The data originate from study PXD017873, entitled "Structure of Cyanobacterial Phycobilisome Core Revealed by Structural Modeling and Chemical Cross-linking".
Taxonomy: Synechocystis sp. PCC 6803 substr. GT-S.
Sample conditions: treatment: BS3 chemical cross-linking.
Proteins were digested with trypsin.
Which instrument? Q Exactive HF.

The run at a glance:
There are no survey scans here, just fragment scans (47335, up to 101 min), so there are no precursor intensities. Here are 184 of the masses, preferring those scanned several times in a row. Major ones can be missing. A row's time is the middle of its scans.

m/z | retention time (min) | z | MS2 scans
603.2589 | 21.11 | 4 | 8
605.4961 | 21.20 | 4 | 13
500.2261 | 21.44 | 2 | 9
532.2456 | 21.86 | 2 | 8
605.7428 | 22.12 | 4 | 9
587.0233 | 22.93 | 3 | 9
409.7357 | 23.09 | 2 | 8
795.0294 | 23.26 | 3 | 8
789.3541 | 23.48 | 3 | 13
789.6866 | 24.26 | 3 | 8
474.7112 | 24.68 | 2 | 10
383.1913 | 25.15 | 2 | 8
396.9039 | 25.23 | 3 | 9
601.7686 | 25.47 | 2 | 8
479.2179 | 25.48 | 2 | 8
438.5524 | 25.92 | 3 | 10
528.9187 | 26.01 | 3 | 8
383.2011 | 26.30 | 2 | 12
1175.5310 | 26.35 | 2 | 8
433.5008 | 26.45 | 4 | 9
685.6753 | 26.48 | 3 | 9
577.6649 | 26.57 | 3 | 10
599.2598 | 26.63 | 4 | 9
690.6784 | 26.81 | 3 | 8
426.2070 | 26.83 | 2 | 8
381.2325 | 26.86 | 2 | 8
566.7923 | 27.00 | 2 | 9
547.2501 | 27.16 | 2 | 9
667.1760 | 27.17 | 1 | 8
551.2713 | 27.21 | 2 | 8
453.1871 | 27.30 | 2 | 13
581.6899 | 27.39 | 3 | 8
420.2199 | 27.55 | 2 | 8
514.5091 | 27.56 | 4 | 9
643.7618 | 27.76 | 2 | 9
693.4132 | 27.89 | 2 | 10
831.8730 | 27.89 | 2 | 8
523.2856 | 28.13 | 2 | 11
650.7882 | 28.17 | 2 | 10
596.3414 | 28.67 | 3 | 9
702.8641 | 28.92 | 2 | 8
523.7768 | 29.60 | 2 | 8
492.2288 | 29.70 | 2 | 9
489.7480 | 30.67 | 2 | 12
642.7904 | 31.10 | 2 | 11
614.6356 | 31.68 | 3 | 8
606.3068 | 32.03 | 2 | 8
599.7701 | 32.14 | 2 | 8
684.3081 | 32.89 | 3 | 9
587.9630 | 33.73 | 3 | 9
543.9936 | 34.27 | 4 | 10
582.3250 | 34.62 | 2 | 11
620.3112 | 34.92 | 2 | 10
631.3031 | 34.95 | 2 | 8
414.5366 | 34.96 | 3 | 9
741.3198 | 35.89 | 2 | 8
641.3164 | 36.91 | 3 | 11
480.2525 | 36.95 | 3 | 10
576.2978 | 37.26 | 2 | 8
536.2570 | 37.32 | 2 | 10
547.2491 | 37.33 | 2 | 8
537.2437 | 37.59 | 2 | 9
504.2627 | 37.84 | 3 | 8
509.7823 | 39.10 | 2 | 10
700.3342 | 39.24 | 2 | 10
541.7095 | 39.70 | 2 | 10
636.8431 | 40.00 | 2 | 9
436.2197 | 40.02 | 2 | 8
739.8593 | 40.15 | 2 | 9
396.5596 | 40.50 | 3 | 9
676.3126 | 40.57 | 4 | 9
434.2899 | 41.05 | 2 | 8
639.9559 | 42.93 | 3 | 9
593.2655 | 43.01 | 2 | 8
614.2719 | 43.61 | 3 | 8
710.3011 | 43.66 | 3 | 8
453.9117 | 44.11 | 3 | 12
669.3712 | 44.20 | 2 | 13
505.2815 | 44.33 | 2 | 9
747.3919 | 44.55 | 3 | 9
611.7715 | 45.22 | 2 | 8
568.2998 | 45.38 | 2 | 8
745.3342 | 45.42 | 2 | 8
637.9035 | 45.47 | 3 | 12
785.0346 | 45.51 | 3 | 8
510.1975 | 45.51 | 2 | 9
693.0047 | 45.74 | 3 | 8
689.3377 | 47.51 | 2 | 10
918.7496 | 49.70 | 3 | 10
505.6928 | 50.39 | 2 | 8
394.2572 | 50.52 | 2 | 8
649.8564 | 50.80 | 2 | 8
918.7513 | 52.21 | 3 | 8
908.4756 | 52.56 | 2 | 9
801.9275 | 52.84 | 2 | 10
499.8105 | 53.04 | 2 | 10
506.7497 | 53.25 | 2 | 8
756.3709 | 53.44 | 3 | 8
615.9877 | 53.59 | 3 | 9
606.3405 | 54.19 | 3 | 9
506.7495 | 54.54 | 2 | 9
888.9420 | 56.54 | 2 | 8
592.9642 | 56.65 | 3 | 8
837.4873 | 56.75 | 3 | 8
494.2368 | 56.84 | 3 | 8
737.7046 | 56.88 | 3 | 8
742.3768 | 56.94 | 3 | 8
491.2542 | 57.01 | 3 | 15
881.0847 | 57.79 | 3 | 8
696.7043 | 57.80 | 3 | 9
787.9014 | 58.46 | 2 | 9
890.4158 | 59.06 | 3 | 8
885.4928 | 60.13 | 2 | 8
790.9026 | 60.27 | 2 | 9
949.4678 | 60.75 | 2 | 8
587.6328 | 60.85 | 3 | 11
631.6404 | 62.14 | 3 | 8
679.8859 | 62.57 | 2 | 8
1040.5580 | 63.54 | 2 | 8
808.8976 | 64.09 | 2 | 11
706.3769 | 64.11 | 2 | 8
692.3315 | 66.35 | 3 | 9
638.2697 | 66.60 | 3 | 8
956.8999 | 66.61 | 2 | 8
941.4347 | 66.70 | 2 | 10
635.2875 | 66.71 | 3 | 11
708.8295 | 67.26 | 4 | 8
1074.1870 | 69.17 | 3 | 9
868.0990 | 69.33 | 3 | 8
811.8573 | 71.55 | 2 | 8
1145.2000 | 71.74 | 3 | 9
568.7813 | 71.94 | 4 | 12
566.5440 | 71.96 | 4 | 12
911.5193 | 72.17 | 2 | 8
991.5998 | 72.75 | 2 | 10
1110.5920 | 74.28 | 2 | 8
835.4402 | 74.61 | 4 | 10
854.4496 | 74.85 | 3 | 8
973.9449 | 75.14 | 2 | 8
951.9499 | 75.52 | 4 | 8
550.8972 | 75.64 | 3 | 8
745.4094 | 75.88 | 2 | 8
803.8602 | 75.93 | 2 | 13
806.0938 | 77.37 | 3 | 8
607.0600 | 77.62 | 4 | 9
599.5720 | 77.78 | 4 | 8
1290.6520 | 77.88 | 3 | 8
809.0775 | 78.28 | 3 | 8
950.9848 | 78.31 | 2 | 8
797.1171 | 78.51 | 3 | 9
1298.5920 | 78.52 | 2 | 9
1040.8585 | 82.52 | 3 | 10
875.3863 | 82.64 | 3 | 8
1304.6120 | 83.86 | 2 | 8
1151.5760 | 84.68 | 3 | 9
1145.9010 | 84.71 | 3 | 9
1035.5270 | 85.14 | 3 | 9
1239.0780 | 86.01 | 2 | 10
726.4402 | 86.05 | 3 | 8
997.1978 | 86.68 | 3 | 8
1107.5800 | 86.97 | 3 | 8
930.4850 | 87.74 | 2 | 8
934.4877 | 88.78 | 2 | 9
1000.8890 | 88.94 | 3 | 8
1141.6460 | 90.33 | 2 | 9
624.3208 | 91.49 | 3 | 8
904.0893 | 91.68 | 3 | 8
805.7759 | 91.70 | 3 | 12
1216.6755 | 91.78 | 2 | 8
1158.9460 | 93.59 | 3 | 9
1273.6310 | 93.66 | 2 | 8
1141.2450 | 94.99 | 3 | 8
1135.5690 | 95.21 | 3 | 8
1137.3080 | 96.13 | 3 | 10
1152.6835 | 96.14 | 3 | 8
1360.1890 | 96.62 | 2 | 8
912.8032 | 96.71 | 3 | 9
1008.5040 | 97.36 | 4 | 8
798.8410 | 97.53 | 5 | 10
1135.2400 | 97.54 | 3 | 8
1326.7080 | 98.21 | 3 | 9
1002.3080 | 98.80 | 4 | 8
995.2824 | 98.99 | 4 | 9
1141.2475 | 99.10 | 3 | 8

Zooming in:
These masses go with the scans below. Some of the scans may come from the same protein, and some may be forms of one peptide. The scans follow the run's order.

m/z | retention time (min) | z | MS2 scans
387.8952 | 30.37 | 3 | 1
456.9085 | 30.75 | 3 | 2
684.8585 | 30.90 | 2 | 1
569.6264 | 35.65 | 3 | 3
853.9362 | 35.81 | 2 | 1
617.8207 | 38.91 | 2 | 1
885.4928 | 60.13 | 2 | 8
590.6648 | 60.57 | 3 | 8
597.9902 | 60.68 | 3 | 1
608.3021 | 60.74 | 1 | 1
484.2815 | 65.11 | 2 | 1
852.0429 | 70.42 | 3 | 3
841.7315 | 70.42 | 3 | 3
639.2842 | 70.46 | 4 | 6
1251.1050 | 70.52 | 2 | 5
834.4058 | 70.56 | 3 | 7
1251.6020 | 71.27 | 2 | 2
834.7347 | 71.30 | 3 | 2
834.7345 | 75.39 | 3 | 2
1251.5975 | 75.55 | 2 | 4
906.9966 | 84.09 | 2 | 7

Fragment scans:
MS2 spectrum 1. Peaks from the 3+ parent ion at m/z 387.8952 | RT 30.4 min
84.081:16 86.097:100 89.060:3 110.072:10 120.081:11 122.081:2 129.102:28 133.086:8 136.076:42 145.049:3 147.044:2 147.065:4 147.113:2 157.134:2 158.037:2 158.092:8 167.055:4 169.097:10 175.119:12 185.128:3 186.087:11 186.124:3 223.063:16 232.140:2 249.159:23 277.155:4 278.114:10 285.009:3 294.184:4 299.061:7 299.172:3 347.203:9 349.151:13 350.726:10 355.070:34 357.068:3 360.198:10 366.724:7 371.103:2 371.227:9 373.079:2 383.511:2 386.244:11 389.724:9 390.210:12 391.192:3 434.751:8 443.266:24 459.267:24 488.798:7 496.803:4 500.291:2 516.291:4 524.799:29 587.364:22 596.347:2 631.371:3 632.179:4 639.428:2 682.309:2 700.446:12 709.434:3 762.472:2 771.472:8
Ion assignments:
y1	175.119
y2	232.140
y3	360.198
y4	459.267
y5	587.364
y5^2	294.184
y6	700.446
y6^2	350.726
y7^2	386.244
y8^2	443.266
y9^2	524.799
b2	277.155
y1-NH3	158.092
y8-NH3^2	434.751
a2	249.159
AL-CO internal	157.134
AL internal	185.128
NA internal	186.087
YN internal	278.114
NAL internal	299.172
YNA internal	349.151
imm(K-NH3)	84.081
imm(L/I)	86.097
imm(Y)	136.076
Rank 1: IYNALKVQGR - firm

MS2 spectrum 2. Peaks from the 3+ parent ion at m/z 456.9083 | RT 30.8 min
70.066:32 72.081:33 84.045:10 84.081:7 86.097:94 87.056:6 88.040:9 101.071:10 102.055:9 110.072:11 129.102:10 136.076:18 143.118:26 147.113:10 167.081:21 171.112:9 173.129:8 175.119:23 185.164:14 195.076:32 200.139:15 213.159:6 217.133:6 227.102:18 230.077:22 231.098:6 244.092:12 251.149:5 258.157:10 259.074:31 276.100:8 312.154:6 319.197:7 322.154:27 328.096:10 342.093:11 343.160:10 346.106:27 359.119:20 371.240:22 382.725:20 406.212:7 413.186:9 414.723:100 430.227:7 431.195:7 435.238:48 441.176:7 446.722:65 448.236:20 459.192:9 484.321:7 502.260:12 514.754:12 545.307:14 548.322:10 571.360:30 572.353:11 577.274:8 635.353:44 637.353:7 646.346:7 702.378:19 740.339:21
Ion assignments:
y1	147.113
y3	319.197
y4	448.236
y10^2	514.754
y1-H2O	129.102
y4-H2O	430.227
a1	87.056
a2	200.139
imm(E-H2O)	84.045
imm(K-NH3)	84.081
imm(L/I)	86.097
imm(D)	88.040
imm(E)	102.055
imm(H)	110.072
Rank 1: NIIHGSDAIETAK - good

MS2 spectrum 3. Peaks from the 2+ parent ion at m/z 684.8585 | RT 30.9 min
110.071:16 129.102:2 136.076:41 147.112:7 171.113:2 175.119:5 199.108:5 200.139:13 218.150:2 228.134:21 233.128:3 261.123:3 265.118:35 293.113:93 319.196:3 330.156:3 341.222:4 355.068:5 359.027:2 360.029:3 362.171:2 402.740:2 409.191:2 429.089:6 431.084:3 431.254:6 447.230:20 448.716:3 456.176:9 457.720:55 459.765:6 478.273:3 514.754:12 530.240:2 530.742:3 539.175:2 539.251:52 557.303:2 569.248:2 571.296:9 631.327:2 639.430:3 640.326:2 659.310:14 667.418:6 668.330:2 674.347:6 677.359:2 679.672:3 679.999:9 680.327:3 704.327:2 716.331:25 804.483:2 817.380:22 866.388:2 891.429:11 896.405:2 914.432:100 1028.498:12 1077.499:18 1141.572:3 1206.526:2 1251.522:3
Same neutral mass as scan 2, at another charge and at about the same time. Recurring here: that scan's y1, y3 and y10^2.
Ion assignments:
y1	147.112
y2	218.150
y3	319.196
y9	891.429
y10	1028.498
y10^2	514.754
y11	1141.572
y11^2	571.296
b2	228.134
b3	341.222
b4	478.273
y1-H2O	129.102
y8-NH3	817.380
a2	200.139
imm(H)	110.071
Rank 1: NIIHGSDAIETAK - firm

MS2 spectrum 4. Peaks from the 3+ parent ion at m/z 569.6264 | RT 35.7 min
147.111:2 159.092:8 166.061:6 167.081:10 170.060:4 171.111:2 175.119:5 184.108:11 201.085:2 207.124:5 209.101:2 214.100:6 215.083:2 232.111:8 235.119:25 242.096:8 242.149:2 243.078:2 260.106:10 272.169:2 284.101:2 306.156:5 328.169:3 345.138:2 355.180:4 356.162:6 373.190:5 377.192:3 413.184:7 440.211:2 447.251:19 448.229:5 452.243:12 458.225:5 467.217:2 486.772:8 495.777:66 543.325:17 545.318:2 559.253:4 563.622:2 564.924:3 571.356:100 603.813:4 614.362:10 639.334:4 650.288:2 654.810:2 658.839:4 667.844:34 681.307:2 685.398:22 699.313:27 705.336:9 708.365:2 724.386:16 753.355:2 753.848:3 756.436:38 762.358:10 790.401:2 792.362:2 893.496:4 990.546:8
Ion assignments:
y1	175.119
y5	543.325
y5^2	272.169
y6	614.362
y7	685.398
y8	756.436
y9	893.496
y9^2	447.251
y10	990.546
y10^2	495.777
y12^2	603.813
y13^2	639.334
y14^2	667.844
y15^2	724.386
b2	260.106
b3	373.190
y10-H2O^2	486.772
y14-H2O^2	658.839
b2-H2O	242.096
b2-NH3	243.078
b3-H2O	355.180
b3-NH3	356.162
b4-NH3	413.184
b7-H2O	699.313
b9-H2O^2	467.217
a2	232.111
prec-H2O^3	563.622
IG internal	171.111
PH-CO internal	207.124
HA internal	209.101
PH internal	235.119
IGA internal	242.149
PHA internal	306.156
GATD internal	345.138
PHAA internal	377.192
PHAAA internal	448.229
Rank 1: QMIGATDPHAAAPGTIR - firm

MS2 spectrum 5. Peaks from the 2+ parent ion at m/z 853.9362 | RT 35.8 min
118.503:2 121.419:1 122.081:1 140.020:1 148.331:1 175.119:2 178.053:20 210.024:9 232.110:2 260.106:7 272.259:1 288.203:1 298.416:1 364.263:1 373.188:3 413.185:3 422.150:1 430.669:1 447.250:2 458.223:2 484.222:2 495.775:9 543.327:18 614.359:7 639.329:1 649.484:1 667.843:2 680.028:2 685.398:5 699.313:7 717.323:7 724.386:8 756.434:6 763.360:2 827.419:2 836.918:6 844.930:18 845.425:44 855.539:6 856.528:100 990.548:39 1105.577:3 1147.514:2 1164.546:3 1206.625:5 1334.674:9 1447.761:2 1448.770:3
Same neutral mass as scan 4, in a different charge state and at about the same time. The peaks in common include scan 4's y7, y8, y9^2, y10, y10^2, y13^2, y14^2 and y15^2.
Ion assignments:
y1	175.119
y2	288.203
y5	543.327
y6	614.359
y7	685.398
y8	756.434
y9^2	447.250
y10	990.548
y10^2	495.775
y11	1105.577
y12	1206.625
y13^2	639.329
y14	1334.674
y14^2	667.843
y15	1447.761
y15^2	724.386
b2	260.106
b3	373.188
b7	717.323
b12	1164.546
b4-NH3	413.185
b5-NH3	484.222
b7-H2O	699.313
b12-NH3	1147.514
a2	232.110
prec-H2O^2	844.930
prec-NH3^2	845.425
y15 M+1	1448.770
Rank 1: QMIGATDPHAAAPGTIR - firm

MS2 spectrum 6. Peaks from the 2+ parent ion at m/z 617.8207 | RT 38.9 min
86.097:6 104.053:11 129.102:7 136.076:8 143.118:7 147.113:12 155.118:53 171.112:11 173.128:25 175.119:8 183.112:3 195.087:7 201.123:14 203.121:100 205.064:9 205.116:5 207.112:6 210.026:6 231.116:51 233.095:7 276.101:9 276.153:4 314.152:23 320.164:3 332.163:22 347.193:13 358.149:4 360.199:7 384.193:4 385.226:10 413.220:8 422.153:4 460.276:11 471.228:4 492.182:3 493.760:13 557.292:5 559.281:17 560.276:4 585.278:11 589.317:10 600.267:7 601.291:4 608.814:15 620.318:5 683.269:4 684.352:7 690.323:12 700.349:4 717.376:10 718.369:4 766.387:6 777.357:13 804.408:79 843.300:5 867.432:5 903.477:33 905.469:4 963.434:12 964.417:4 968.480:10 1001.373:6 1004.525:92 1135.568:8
Ion assignments:
y1	147.113
y2	276.153
y3	347.193
y4	460.276
y5	589.317
y6	717.376
y7	804.408
y8	903.477
y9	1004.525
y10	1135.568
b2	231.116
b3	332.163
y1-H2O	129.102
y6-NH3	700.349
y9-H2O^2	493.760
y10-H2O^2	559.281
b3-H2O	314.152
b4-H2O	413.220
a2	203.121
prec-H2O^2	608.814
TV-CO internal	173.128
TV-H2O internal	183.112
TV internal	201.123
MT internal	233.095
imm(L/I)	86.097
imm(M)	104.053
Rank 1: VMTVSQELAEK - firm

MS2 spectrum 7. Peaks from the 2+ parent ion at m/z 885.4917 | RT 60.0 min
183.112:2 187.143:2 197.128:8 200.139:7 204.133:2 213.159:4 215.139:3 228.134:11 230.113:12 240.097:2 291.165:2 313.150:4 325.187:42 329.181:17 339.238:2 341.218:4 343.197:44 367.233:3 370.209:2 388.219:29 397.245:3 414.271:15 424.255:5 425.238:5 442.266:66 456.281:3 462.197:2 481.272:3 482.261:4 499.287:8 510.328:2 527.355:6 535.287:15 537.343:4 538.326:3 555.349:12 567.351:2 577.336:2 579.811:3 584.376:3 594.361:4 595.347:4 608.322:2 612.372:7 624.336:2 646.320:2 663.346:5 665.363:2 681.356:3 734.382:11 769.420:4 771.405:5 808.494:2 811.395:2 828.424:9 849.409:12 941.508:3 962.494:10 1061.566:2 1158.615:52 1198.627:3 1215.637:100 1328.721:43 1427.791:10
Ion assignments:
y2	204.133
y3	291.165
y4	388.219
y5	535.287
y6	663.346
y7	734.382
y8	849.409
y9	962.494
y10	1061.566
y11	1158.615
y11^2	579.811
y12	1215.637
y12^2	608.322
y13	1328.721
y14	1427.791
b2	215.139
b3	343.197
b4	442.266
b5	555.349
b6	612.372
b8	808.494
y4-H2O	370.209
y6-NH3	646.320
y15-H2O^2	769.420
b2-H2O	197.128
b3-H2O	325.187
b4-H2O	424.255
b4-NH3	425.238
b5-H2O	537.343
b5-NH3	538.326
b6-H2O	594.361
b6-NH3	595.347
a2	187.143
a4	414.271
a5	527.355
a6	584.376
QV-CO internal	200.139
VI internal	213.159
QV internal	228.134
TQ internal	230.113
TQV internal	329.181
QVI internal	341.218
VIGP internal	367.233
DAQF internal	462.197
PVIDAQ internal	624.336
Rank 1: ITQVIGPVIDAQFPSGK - firm

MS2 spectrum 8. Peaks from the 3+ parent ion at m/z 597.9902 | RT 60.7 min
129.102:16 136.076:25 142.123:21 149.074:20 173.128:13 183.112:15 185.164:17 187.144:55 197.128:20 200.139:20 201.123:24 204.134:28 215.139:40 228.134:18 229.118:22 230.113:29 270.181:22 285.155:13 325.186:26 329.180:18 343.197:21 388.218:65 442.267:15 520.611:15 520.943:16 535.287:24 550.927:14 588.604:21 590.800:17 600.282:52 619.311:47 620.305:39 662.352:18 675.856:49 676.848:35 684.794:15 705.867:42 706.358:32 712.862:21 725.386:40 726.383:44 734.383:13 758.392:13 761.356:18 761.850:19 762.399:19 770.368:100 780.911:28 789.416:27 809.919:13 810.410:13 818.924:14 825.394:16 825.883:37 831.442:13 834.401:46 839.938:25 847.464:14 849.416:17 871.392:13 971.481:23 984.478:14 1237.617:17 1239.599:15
Relative to scan 7, the neutral mass is about 21.98 Da heavier. Shared peaks include that scan's b2, b3, b4, y2, y4, y5 and y7. Shifted by that mass, divided by the ion's charge: scan 7's y8 to 871.392, y9 to 984.478, y11^2 to 590.800, y12 to 1237.617, y12^2 to 619.311.
Ion assignments:
y2	204.134
y4	388.218
y5	535.287
y7	734.383
y8	871.392
y9	984.478
y11^2	590.800
y12	1237.617
y12^2	619.311
y13^2	675.856
y14^2	725.386
y15^2	789.416
y16^2	839.938
b2	215.139
b3	343.197
b4	442.267
y1-H2O	129.102
y15-NH3^2	780.911
b2-H2O	197.128
b3-H2O	325.186
a2	187.144
VIG internal	270.181
TQV internal	329.180
Rank 1: ITQVIGPVIDAQFPSGK plus a sodium ion in place of a proton (+21.982 Da), site not determined - good

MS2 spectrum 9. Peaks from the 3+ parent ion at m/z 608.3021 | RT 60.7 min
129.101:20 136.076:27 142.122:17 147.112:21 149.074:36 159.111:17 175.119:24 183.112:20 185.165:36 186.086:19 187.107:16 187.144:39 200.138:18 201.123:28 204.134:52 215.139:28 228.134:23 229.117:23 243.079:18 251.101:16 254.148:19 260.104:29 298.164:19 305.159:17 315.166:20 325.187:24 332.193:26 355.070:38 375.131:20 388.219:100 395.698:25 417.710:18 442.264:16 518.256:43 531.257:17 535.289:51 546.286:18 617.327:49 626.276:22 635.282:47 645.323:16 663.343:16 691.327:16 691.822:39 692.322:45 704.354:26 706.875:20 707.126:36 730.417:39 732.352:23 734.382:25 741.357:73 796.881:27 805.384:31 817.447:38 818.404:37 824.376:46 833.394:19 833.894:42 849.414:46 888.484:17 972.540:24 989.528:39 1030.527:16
Relative to scan 7, the neutral mass is about 52.92 Da heavier. Shared peaks include scan 7's b2, b4, y2, y4, y5, y6 and y7.
Ion assignments:
y1	147.112
y2	204.134
y4	388.219
y5	535.289
y6	663.343
y7	734.382
y13^2	691.327
b2	215.139
b4	442.264
y1-H2O	129.101
y2-NH3	187.107
y5-NH3	518.256
y6-H2O	645.323
b3-H2O	325.187
a2	187.144
GPV internal	254.148
Rank 1: ITQVIGPVIDAQFPSGK + an iron(III) ion in place of three protons (+52.911 Da) (site open) - good

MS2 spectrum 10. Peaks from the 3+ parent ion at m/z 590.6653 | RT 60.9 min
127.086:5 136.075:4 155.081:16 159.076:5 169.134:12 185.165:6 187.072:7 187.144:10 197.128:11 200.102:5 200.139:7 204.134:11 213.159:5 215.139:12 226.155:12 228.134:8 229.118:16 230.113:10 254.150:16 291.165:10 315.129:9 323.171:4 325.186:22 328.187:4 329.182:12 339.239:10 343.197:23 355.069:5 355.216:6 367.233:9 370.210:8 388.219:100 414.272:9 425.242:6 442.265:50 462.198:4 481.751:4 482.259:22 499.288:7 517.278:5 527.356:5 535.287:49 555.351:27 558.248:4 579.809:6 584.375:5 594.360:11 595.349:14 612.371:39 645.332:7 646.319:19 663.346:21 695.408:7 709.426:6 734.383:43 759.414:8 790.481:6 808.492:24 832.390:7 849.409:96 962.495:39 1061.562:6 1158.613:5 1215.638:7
Same neutral mass as scan 7, in a different charge state. The peaks in common include that scan's y6, y7, y8, y9, y10, y11, y11^2 and y12.
Ion assignments:
y2	204.134
y3	291.165
y4	388.219
y5	535.287
y6	663.346
y7	734.383
y8	849.409
y9	962.495
y9^2	481.751
y10	1061.562
y11	1158.613
y11^2	579.809
y12	1215.638
b2	215.139
b3	343.197
b4	442.265
b5	555.351
b6	612.371
b7	709.426
b8	808.492
y4-H2O	370.210
y5-H2O	517.278
y6-H2O	645.332
y6-NH3	646.319
y6-H2O^2	323.171
y8-NH3	832.390
b2-H2O	197.128
b3-H2O	325.186
b4-NH3	425.242
b6-H2O	594.360
b6-NH3	595.349
b8-H2O	790.481
a2	187.144
a4	414.272
a5	527.356
a6	584.375
GP-CO internal	127.086
GP internal	155.081
DA-CO internal	159.076
VI-CO internal	185.165
DA internal	187.072
AQ internal	200.102
QV-CO internal	200.139
VI internal	213.159
QV internal	228.134
ID internal	229.118
TQ internal	230.113
GPV internal	254.150
DAQ internal	315.129
VID internal	328.187
TQV internal	329.182
VIGP internal	367.233
DAQF internal	462.198
Rank 1: ITQVIGPVIDAQFPSGK - firm

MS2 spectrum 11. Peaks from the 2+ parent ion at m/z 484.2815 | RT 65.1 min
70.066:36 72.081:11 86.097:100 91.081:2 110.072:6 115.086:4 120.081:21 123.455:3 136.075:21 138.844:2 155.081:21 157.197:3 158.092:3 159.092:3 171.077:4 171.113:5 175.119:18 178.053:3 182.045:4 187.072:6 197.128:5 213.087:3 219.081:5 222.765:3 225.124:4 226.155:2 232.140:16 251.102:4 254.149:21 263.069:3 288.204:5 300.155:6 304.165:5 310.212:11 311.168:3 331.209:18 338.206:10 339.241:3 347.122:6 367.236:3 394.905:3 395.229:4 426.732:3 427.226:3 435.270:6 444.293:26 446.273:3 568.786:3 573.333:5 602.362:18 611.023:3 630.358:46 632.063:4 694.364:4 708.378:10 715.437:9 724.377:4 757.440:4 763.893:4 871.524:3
Ion assignments:
y1	175.119
y2	232.140
y3	331.209
y4	444.293
y5	573.333
y6	630.358
b2	225.124
b3	338.206
b4	395.229
y1-NH3	158.092
a2	197.128
a3	310.212
a4	367.236
IG internal	171.113
GE internal	187.072
IGE internal	300.155
imm(V)	72.081
imm(L/I)	86.097
Rank 1: (-17.03)-QLIGEIVGR - firm

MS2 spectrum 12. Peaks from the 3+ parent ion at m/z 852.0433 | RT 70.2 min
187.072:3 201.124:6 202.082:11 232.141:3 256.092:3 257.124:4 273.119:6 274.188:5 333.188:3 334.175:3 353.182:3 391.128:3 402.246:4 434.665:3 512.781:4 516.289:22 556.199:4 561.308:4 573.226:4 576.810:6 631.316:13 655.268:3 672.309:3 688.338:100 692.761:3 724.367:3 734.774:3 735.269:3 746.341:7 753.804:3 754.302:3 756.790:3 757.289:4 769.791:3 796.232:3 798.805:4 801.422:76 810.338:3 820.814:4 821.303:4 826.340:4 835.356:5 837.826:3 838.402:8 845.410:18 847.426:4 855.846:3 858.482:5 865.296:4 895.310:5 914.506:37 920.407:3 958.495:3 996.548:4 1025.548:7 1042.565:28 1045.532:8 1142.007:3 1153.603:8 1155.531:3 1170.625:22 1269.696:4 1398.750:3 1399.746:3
Ion assignments:
y2	274.188
y3	402.246
y4	516.289
y5	631.316
y6	688.338
y7	801.422
y8	914.506
y9	1042.565
y10	1170.625
y11	1269.696
b2	202.082
b3	273.119
b9	895.310
y9-H2O^2	512.781
y10-NH3	1153.603
y10-H2O^2	576.810
b3-NH3	256.092
VT internal	201.124
QQ internal	257.124
TC(+57.02)E internal	391.128
Rank 1: NSAGNEVAVTC(+57.02)EVQQLLGDNQVR, carrying an iron(III) ion in place of three protons (+52.911 Da) at an undetermined site - good

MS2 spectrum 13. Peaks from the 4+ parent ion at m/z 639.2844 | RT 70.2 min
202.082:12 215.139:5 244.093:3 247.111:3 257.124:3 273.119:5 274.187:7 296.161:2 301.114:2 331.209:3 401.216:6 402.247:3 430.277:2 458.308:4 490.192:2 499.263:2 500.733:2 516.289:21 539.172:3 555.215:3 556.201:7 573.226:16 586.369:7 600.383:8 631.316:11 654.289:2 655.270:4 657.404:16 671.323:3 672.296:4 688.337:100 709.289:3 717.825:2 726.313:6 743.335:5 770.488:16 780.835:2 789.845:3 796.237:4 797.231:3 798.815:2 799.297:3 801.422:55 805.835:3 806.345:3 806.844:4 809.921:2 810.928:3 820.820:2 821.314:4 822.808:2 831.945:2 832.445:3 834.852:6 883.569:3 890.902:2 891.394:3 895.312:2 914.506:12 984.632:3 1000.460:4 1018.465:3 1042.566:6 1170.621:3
The same neutral mass as scan 12, at another charge and at about the same time. A modification may sit on another residue here, which would move the fragments between the two sites. Shared peaks include that scan's y3, y4, y5, y6, y7, y8, y9 and y10.
Ion assignments:
y2	274.187
y3	402.247
y4	516.289
y5	631.316
y6	688.337
y7	801.422
y7^2	401.216
y8	914.506
y9	1042.566
y10	1170.621
y13^2	806.345
b2	202.082
b3	273.119
b6	573.226
b7	672.296
b8	743.335
y4-NH3	499.263
b6-H2O	555.215
b6-NH3	556.201
b7-H2O	654.289
b7-NH3	655.270
NE internal	244.093
QQ internal	257.124
GNE internal	301.114
y13^2 M+1	806.844
Rank 1: NSAGNEVAVTC(+57.02)EVQQLLGDNQVR with an iron(III) ion in place of three protons (+52.911 Da) (unlocalised) - good

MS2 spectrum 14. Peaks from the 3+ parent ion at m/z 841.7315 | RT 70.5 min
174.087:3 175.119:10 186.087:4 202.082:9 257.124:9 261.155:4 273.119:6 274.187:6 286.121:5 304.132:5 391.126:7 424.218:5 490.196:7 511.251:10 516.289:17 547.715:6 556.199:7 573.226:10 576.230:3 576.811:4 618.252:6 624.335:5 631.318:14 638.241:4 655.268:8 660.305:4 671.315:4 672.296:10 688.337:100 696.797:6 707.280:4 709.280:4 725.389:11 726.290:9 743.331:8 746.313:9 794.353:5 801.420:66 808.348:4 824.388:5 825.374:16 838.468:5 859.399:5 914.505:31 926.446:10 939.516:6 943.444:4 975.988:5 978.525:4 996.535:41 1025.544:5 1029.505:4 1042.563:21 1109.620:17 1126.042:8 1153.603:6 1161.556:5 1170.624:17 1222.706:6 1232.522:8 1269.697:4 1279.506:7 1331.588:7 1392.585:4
Relative to scan 12, this peptide measures about 30.94 Da lighter. The peaks in common include scan 12's y4, y5, y6, y7, y8, y9, y10 and y11.
Ion assignments:
y1	175.119
y2	274.187
y4	516.289
y5	631.318
y6	688.337
y7	801.420
y8	914.505
y9	1042.563
y10	1170.624
y11	1269.697
y16^2	926.446
y17^2	975.988
y20^2	1126.042
y21^2	1161.556
b2	202.082
b3	273.119
b6	573.226
b7	672.296
b8	743.331
b10	943.444
y6-NH3	671.315
y9-NH3	1025.544
y10-NH3	1153.603
y10-H2O^2	576.811
b6-NH3	556.199
b7-NH3	655.268
b9-H2O	824.388
b9-NH3	825.374
a2	174.087
QQ internal	257.124
Rank 1: NSAGNEVAVTC(+57.02)EVQQLLGDNQVR plus a sodium ion in place of a proton (+21.982 Da), site not determined - good

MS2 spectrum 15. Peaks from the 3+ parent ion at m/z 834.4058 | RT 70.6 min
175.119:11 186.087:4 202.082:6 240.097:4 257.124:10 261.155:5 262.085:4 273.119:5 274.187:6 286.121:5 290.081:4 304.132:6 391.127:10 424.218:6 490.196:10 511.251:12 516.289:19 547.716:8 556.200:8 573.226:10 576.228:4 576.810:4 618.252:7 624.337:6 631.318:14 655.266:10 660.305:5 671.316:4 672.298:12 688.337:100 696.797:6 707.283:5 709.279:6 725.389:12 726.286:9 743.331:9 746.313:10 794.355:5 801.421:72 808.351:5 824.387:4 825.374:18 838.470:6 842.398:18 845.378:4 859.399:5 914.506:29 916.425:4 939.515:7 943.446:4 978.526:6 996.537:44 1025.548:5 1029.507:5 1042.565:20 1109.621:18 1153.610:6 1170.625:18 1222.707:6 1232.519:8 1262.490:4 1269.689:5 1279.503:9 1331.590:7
Relative to scan 14, the neutral mass is about 21.98 Da lighter. Recurring here: scan 14's y4, y5, y6, y7, y8, y9, y10 and y11.
Ion assignments:
y1	175.119
y2	274.187
y4	516.289
y5	631.318
y6	688.337
y7	801.421
y8	914.506
y9	1042.565
y10	1170.625
y11	1269.689
b2	202.082
b3	273.119
b6	573.226
b7	672.298
b8	743.331
b9	842.398
b10	943.446
b12	1232.519
b13	1331.590
y6-NH3	671.316
y10-H2O^2	576.810
b6-NH3	556.200
b7-NH3	655.266
b9-H2O	824.387
b9-NH3	825.374
QQ internal	257.124
TC(+57.02) internal	262.085
C(+57.02)E internal	290.081
TC(+57.02)E internal	391.127
VTC(+57.02)E internal	490.196
Rank 1: NSAGNEVAVTC(+57.02)EVQQLLGDNQVR - firm

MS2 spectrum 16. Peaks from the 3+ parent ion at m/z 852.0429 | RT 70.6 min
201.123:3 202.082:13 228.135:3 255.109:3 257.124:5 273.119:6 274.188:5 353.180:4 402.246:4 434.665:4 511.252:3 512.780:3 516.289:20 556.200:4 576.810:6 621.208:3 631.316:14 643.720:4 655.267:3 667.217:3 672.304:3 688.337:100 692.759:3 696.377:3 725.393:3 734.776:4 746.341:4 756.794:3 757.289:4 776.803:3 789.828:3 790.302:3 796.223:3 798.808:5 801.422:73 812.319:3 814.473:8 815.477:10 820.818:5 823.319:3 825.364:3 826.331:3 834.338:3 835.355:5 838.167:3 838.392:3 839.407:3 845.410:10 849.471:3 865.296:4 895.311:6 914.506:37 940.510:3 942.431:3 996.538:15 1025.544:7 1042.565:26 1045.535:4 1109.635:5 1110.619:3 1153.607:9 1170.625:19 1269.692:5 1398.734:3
The same precursor as scan 12 and at about the same time. The peaks in common include that scan's y4, y5, y6, y7, y8, y9, y10 and y11.
Ion assignments:
y2	274.188
y3	402.246
y4	516.289
y5	631.316
y6	688.337
y7	801.422
y8	914.506
y9	1042.565
y10	1170.625
y11	1269.692
y12	1398.734
b2	202.082
b3	273.119
b9	895.311
y9-NH3	1025.544
y9-H2O^2	512.780
y10-NH3	1153.607
y10-H2O^2	576.810
b3-H2O	255.109
VT internal	201.123
VQ internal	228.135
QQ internal	257.124
Rank 1: NSAGNEVAVTC(+57.02)EVQQLLGDNQVR plus an iron(III) ion in place of three protons (+52.911 Da), site not determined - good

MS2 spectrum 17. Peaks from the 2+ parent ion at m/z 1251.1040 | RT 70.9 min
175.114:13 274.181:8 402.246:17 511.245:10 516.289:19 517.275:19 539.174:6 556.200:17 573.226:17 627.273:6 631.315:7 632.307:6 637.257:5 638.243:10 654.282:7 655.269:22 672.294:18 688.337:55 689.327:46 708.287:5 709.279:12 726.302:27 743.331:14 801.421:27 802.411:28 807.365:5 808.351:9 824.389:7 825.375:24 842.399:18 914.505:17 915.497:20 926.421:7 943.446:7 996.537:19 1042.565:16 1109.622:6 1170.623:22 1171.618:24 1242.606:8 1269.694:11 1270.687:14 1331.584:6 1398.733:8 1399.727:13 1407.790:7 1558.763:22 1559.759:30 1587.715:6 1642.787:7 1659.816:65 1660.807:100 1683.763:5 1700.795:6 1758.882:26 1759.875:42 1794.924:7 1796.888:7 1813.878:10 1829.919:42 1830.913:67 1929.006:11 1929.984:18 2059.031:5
Same neutral mass as scan 15, in a different charge state and at about the same time. The peaks in common include scan 15's y4, y5, y6, y7, y8, y9, y10 and y11.
Ion assignments:
y3	402.246
y4	516.289
y5	631.315
y6	688.337
y7	801.421
y8	914.505
y9	1042.565
y10	1170.623
y11	1269.694
y12	1398.733
y13	1558.763
y14	1659.816
y15	1758.882
y16	1829.919
b6	573.226
b7	672.294
b8	743.331
b9	842.399
b10	943.446
b13	1331.584
b15	1587.715
b16	1700.795
b17	1813.878
y14-NH3	1642.787
b6-NH3	556.200
b7-H2O	654.282
b7-NH3	655.269
b8-NH3	726.302
b9-H2O	824.389
b9-NH3	825.375
b10-NH3	926.421
b16-NH3	1683.763
y10 M+1	1171.618
y11 M+1	1270.687
y12 M+1	1399.727
y13 M+1	1559.759
y14 M+1	1660.807
y15 M+1	1759.875
y16 M+1	1830.913
Rank 1: NSAGNEVAVTC(+57.02)EVQQLLGDNQVR - firm

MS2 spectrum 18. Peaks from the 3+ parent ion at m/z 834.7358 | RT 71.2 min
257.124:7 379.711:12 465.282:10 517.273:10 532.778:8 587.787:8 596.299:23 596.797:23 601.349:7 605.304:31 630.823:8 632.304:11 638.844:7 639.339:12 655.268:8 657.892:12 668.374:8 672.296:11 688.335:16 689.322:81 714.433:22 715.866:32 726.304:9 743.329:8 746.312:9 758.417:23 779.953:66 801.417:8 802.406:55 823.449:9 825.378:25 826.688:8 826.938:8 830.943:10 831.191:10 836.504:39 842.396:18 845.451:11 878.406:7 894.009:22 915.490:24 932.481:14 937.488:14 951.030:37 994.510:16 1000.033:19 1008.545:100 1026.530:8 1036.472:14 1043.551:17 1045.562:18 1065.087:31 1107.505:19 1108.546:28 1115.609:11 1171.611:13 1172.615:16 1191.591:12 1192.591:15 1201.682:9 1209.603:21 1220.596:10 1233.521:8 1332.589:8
Relative to scan 15, the neutral mass is about 0.99 Da heavier. Recurring here: that scan's b7, b8 and b9. Moved by the same mass: scan 15's y4 to 517.273, y5 to 632.304, y6 to 689.322, y7 to 802.406, y8 to 915.490.
Ion assignments:
y4	517.273
y5	632.304
y6	689.322
y7	802.406
y8	915.490
y9	1043.551
y10	1171.611
b7	672.296
b8	743.329
b9	842.396
y9-NH3	1026.530
b7-NH3	655.268
b8-NH3	726.304
b9-NH3	825.378
y10 M+1	1172.615
Rank 1: NSAGNEVAVTC(+57.02)EVQQLLGDN(+0.98)QVR - tentative; alternatively NSAGNEVAVTC(+57.02)EVQQLLGDNQ(+0.98)VR - speculative
The fragments leave the site open.

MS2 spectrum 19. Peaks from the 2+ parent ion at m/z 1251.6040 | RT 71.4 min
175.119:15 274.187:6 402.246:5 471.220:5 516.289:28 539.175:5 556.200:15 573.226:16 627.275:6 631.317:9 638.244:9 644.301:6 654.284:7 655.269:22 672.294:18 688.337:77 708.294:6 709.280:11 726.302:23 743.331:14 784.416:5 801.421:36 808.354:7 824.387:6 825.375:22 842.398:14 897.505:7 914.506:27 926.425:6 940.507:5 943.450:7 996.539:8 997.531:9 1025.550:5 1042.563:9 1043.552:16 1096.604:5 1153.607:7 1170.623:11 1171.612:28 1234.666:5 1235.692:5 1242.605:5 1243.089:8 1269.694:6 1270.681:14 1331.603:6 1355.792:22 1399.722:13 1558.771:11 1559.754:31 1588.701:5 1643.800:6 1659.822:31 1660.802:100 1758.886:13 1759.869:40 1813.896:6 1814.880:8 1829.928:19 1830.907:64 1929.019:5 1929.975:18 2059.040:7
Compared with scan 15, this peptide measures about 1.00 Da heavier. Recurring here: scan 15's b13, y1, y2, y4, y5, y6, y7 and y8. Shifted by that mass: scan 15's y9 to 1043.552, y10 to 1171.612, y11 to 1270.681.
Ion assignments:
y1	175.119
y2	274.187
y3	402.246
y4	516.289
y5	631.317
y6	688.337
y7	801.421
y8	914.506
y9	1043.552
y10	1171.612
y11	1270.681
y12	1399.722
y13	1559.754
y14	1660.802
y15	1759.869
y16	1830.907
y17	1929.975
y18	2059.040
b6	573.226
b7	672.294
b8	743.331
b9	842.398
b10	943.450
b13	1331.603
b15	1588.701
b17	1814.880
y9-H2O	1025.550
y10-H2O	1153.607
y16-NH3	1813.896
b6-NH3	556.200
b7-H2O	654.284
b7-NH3	655.269
b8-NH3	726.302
b9-H2O	824.387
b9-NH3	825.375
b10-NH3	926.425
a7	644.301
prec-H2O^2	1242.605
prec-NH3^2	1243.089
Rank 1: NSAGNEVAVTC(+57.02)EVQQ(+0.98)LLGDNQVR - tentative; alternatively NSAGNEVAVTC(+57.02)EVQ(+0.98)QLLGDNQVR - tentative
The fragments leave the site open.

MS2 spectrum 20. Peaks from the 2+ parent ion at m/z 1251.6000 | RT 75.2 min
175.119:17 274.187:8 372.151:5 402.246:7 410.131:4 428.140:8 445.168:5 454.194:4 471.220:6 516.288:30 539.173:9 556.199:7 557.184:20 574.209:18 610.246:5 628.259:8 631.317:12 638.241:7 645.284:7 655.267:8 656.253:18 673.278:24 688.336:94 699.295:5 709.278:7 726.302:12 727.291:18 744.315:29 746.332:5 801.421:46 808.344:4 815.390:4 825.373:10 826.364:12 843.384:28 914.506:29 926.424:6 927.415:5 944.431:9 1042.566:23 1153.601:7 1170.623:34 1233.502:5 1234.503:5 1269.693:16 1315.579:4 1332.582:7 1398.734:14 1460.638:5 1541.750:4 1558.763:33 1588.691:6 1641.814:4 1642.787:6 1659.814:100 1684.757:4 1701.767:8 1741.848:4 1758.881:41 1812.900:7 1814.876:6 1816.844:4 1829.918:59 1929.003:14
Relative to scan 15, the neutral mass is about 0.99 Da heavier. The peaks in common include scan 15's y4, y5, y6, y7, y8, y9, y10 and y11. Shifted by that mass: that scan's b6 to 574.209, b7 to 673.278, b8 to 744.315, b9 to 843.384, b10 to 944.431.
Ion assignments:
y1	175.119
y2	274.187
y3	402.246
y4	516.288
y5	631.317
y6	688.336
y7	801.421
y8	914.506
y9	1042.566
y10	1170.623
y11	1269.693
y12	1398.734
y13	1558.763
y14	1659.814
y15	1758.881
y16	1829.918
b5	445.168
b6	574.209
b7	673.278
b8	744.315
b9	843.384
b10	944.431
b12	1233.502
b13	1332.582
b14	1460.638
b15	1588.691
b16	1701.767
y10-NH3	1153.601
y13-NH3	1541.750
y14-H2O	1641.814
y14-NH3	1642.787
y15-NH3	1741.848
y16-NH3	1812.900
b5-NH3	428.140
b6-H2O	556.199
b6-NH3	557.184
b7-H2O	655.267
b7-NH3	656.253
b8-H2O	726.302
b8-NH3	727.291
b9-H2O	825.373
b9-NH3	826.364
b10-H2O	926.424
b16-NH3	1684.757
a7	645.284
a9	815.390
b12 M+1	1234.503
Rank 1: NSAGN(+0.98)EVAVTC(+57.02)EVQQLLGDNQVR - fair; alternatively N(+0.98)SAGNEVAVTC(+57.02)EVQQLLGDNQVR - speculative
The fragments leave the site open.

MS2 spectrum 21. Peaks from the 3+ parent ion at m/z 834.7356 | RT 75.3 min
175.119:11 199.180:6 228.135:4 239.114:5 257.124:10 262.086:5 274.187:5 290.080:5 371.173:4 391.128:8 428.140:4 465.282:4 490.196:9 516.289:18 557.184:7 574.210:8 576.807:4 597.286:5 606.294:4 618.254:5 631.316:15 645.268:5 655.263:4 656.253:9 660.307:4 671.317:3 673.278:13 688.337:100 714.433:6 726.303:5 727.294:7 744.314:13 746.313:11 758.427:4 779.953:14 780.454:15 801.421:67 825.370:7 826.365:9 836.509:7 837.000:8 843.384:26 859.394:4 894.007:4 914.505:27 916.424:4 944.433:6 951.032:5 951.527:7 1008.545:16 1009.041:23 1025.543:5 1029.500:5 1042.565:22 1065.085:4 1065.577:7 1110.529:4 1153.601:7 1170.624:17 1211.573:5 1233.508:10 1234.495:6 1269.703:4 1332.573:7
Compared with scan 15, this peptide measures about 0.99 Da heavier. The peaks in common include that scan's y2, y4, y5, y6, y7, y8, y9 and y10. Moved by the same mass: that scan's b6 to 574.210, b7 to 673.278, b8 to 744.314, b9 to 843.384, b10 to 944.433.
Ion assignments:
y1	175.119
y2	274.187
y4	516.289
y5	631.316
y6	688.337
y7	801.421
y8	914.505
y9	1042.565
y10	1170.624
b6	574.210
b7	673.278
b8	744.314
b9	843.384
b10	944.433
b12	1233.508
b13	1332.573
y6-NH3	671.317
y9-NH3	1025.543
y10-NH3	1153.601
y10-H2O^2	576.807
b5-NH3	428.140
b6-NH3	557.184
b7-H2O	655.263
b7-NH3	656.253
b8-H2O	726.303
b8-NH3	727.294
b9-H2O	825.370
b9-NH3	826.365
VQ internal	228.135
QQ internal	257.124
TC(+57.02) internal	262.086
C(+57.02)E internal	290.080
TC(+57.02)E internal	391.128
VTC(+57.02)E internal	490.196
Rank 1: NSAGN(+0.98)EVAVTC(+57.02)EVQQLLGDNQVR - tentative; alternatively N(+0.98)SAGNEVAVTC(+57.02)EVQQLLGDNQVR - tentative
The fragments leave the site open.

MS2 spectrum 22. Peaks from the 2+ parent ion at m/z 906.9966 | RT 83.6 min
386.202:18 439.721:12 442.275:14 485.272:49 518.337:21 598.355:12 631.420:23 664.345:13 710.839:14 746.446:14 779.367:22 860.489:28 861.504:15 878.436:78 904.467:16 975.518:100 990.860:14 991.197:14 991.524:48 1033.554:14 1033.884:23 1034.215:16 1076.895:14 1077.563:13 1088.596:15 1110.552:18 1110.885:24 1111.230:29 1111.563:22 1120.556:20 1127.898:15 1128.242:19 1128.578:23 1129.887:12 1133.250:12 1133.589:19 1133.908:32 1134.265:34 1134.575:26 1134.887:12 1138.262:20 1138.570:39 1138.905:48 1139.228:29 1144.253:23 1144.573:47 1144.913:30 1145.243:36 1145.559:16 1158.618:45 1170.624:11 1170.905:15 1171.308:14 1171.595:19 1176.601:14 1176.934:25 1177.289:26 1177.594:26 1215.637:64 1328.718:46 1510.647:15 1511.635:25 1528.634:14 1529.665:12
Ion assignments:
y11	1158.618
y12	1215.637
y13	1328.718
b3	386.202
b4	485.272
b5	598.355
Rank 1: (+43.01)-ITQVIGPVIDAQFPSGK - speculative

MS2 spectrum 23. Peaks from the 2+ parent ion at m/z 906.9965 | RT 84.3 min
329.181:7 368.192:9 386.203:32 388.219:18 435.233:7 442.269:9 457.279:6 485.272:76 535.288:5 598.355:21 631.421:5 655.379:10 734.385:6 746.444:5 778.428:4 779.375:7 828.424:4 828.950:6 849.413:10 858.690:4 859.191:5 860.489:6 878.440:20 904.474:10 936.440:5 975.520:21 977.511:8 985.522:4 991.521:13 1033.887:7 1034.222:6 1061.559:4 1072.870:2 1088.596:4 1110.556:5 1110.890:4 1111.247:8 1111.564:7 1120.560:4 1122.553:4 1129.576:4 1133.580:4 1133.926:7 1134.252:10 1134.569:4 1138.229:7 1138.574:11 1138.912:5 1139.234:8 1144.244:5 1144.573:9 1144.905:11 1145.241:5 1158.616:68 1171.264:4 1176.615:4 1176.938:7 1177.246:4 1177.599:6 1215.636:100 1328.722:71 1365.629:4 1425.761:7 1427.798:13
Relative to scan 10, this peptide measures about 43.00 Da heavier. Shared peaks include that scan's y4, y5, y7, y8, y10, y11 and y12. Moved by the same mass: scan 10's b3 to 386.203, b4 to 485.272, b5 to 598.355, b6 to 655.379.
Ion assignments:
y4	388.219
y5	535.288
y7	734.385
y8	849.413
y10	1061.559
y11	1158.616
y12	1215.636
y13	1328.722
y14	1427.798
y15^2	778.428
y16^2	828.950
b3	386.203
b4	485.272
b5	598.355
b6	655.379
b13	1425.761
b3-H2O	368.192
a4	457.279
TQV internal	329.181
TQVI internal	442.269
Rank 1: (+43.01)-ITQVIGPVIDAQFPSGK - good

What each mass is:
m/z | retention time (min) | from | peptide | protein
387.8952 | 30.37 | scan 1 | IYNALKVQGR | atpD
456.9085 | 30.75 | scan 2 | NIIHGSDAIETAK | ndk
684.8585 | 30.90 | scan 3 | NIIHGSDAIETAK | ndk
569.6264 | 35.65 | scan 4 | QMIGATDPHAAAPGTIR | ndk
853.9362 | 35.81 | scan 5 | QMIGATDPHAAAPGTIR | ndk
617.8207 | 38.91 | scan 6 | VMTVSQELAEK | ndk
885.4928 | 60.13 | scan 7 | ITQVIGPVIDAQFPSGK | atpD
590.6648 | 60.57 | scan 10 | ITQVIGPVIDAQFPSGK | atpD
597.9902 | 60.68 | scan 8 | ITQVIGPVIDAQFPSGK with a sodium ion in place of a proton (+21.982 Da); the site is not settled | atpD
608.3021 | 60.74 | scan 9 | ITQVIGPVIDAQFPSGK plus an iron(III) ion in place of three protons (+52.911 Da), site not determined | atpD
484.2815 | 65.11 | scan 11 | (-17.03)-QLIGEIVGR | ndk
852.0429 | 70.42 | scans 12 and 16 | NSAGNEVAVTC(+57.02)EVQQLLGDNQVR with an iron(III) ion in place of three protons (+52.911 Da); the site is not settled | atpD
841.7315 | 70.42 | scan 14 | NSAGNEVAVTC(+57.02)EVQQLLGDNQVR + a sodium ion in place of a proton (+21.982 Da) (site open) | atpD
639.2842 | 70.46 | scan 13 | NSAGNEVAVTC(+57.02)EVQQLLGDNQVR plus an iron(III) ion in place of three protons (+52.911 Da), site not determined | atpD
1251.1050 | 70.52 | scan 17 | NSAGNEVAVTC(+57.02)EVQQLLGDNQVR | atpD
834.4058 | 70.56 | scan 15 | NSAGNEVAVTC(+57.02)EVQQLLGDNQVR | atpD
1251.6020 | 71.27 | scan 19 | NSAGNEVAVTC(+57.02)EVQQ(+0.98)LLGDNQVR (site uncertain) | atpD
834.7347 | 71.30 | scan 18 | NSAGNEVAVTC(+57.02)EVQQLLGDN(+0.98)QVR (site uncertain) | atpD
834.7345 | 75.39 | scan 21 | NSAGN(+0.98)EVAVTC(+57.02)EVQQLLGDNQVR (site uncertain) | atpD
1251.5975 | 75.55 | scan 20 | NSAGN(+0.98)EVAVTC(+57.02)EVQQLLGDNQVR (site uncertain) | atpD
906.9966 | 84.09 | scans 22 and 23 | (+43.01)-ITQVIGPVIDAQFPSGK | atpD

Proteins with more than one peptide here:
- Scans 1, 7, 8, 9, 10, 12, 13, 14, 15, 16, 17, 18, 19, 20, 21 and 23: 3 peptides of ATP synthase subunit beta (atpD, P26527). These scans cover residues 13-29 and 33-65 of its 483 residues. Scan 22 may belong here too.
- Scans 2, 3, 4, 5, 6 and 11: 4 peptides of Nucleoside diphosphate kinase (ndk, P74494). These scans cover residues 16-24, 37-47, 86-102 and 112-124 of its 149 residues.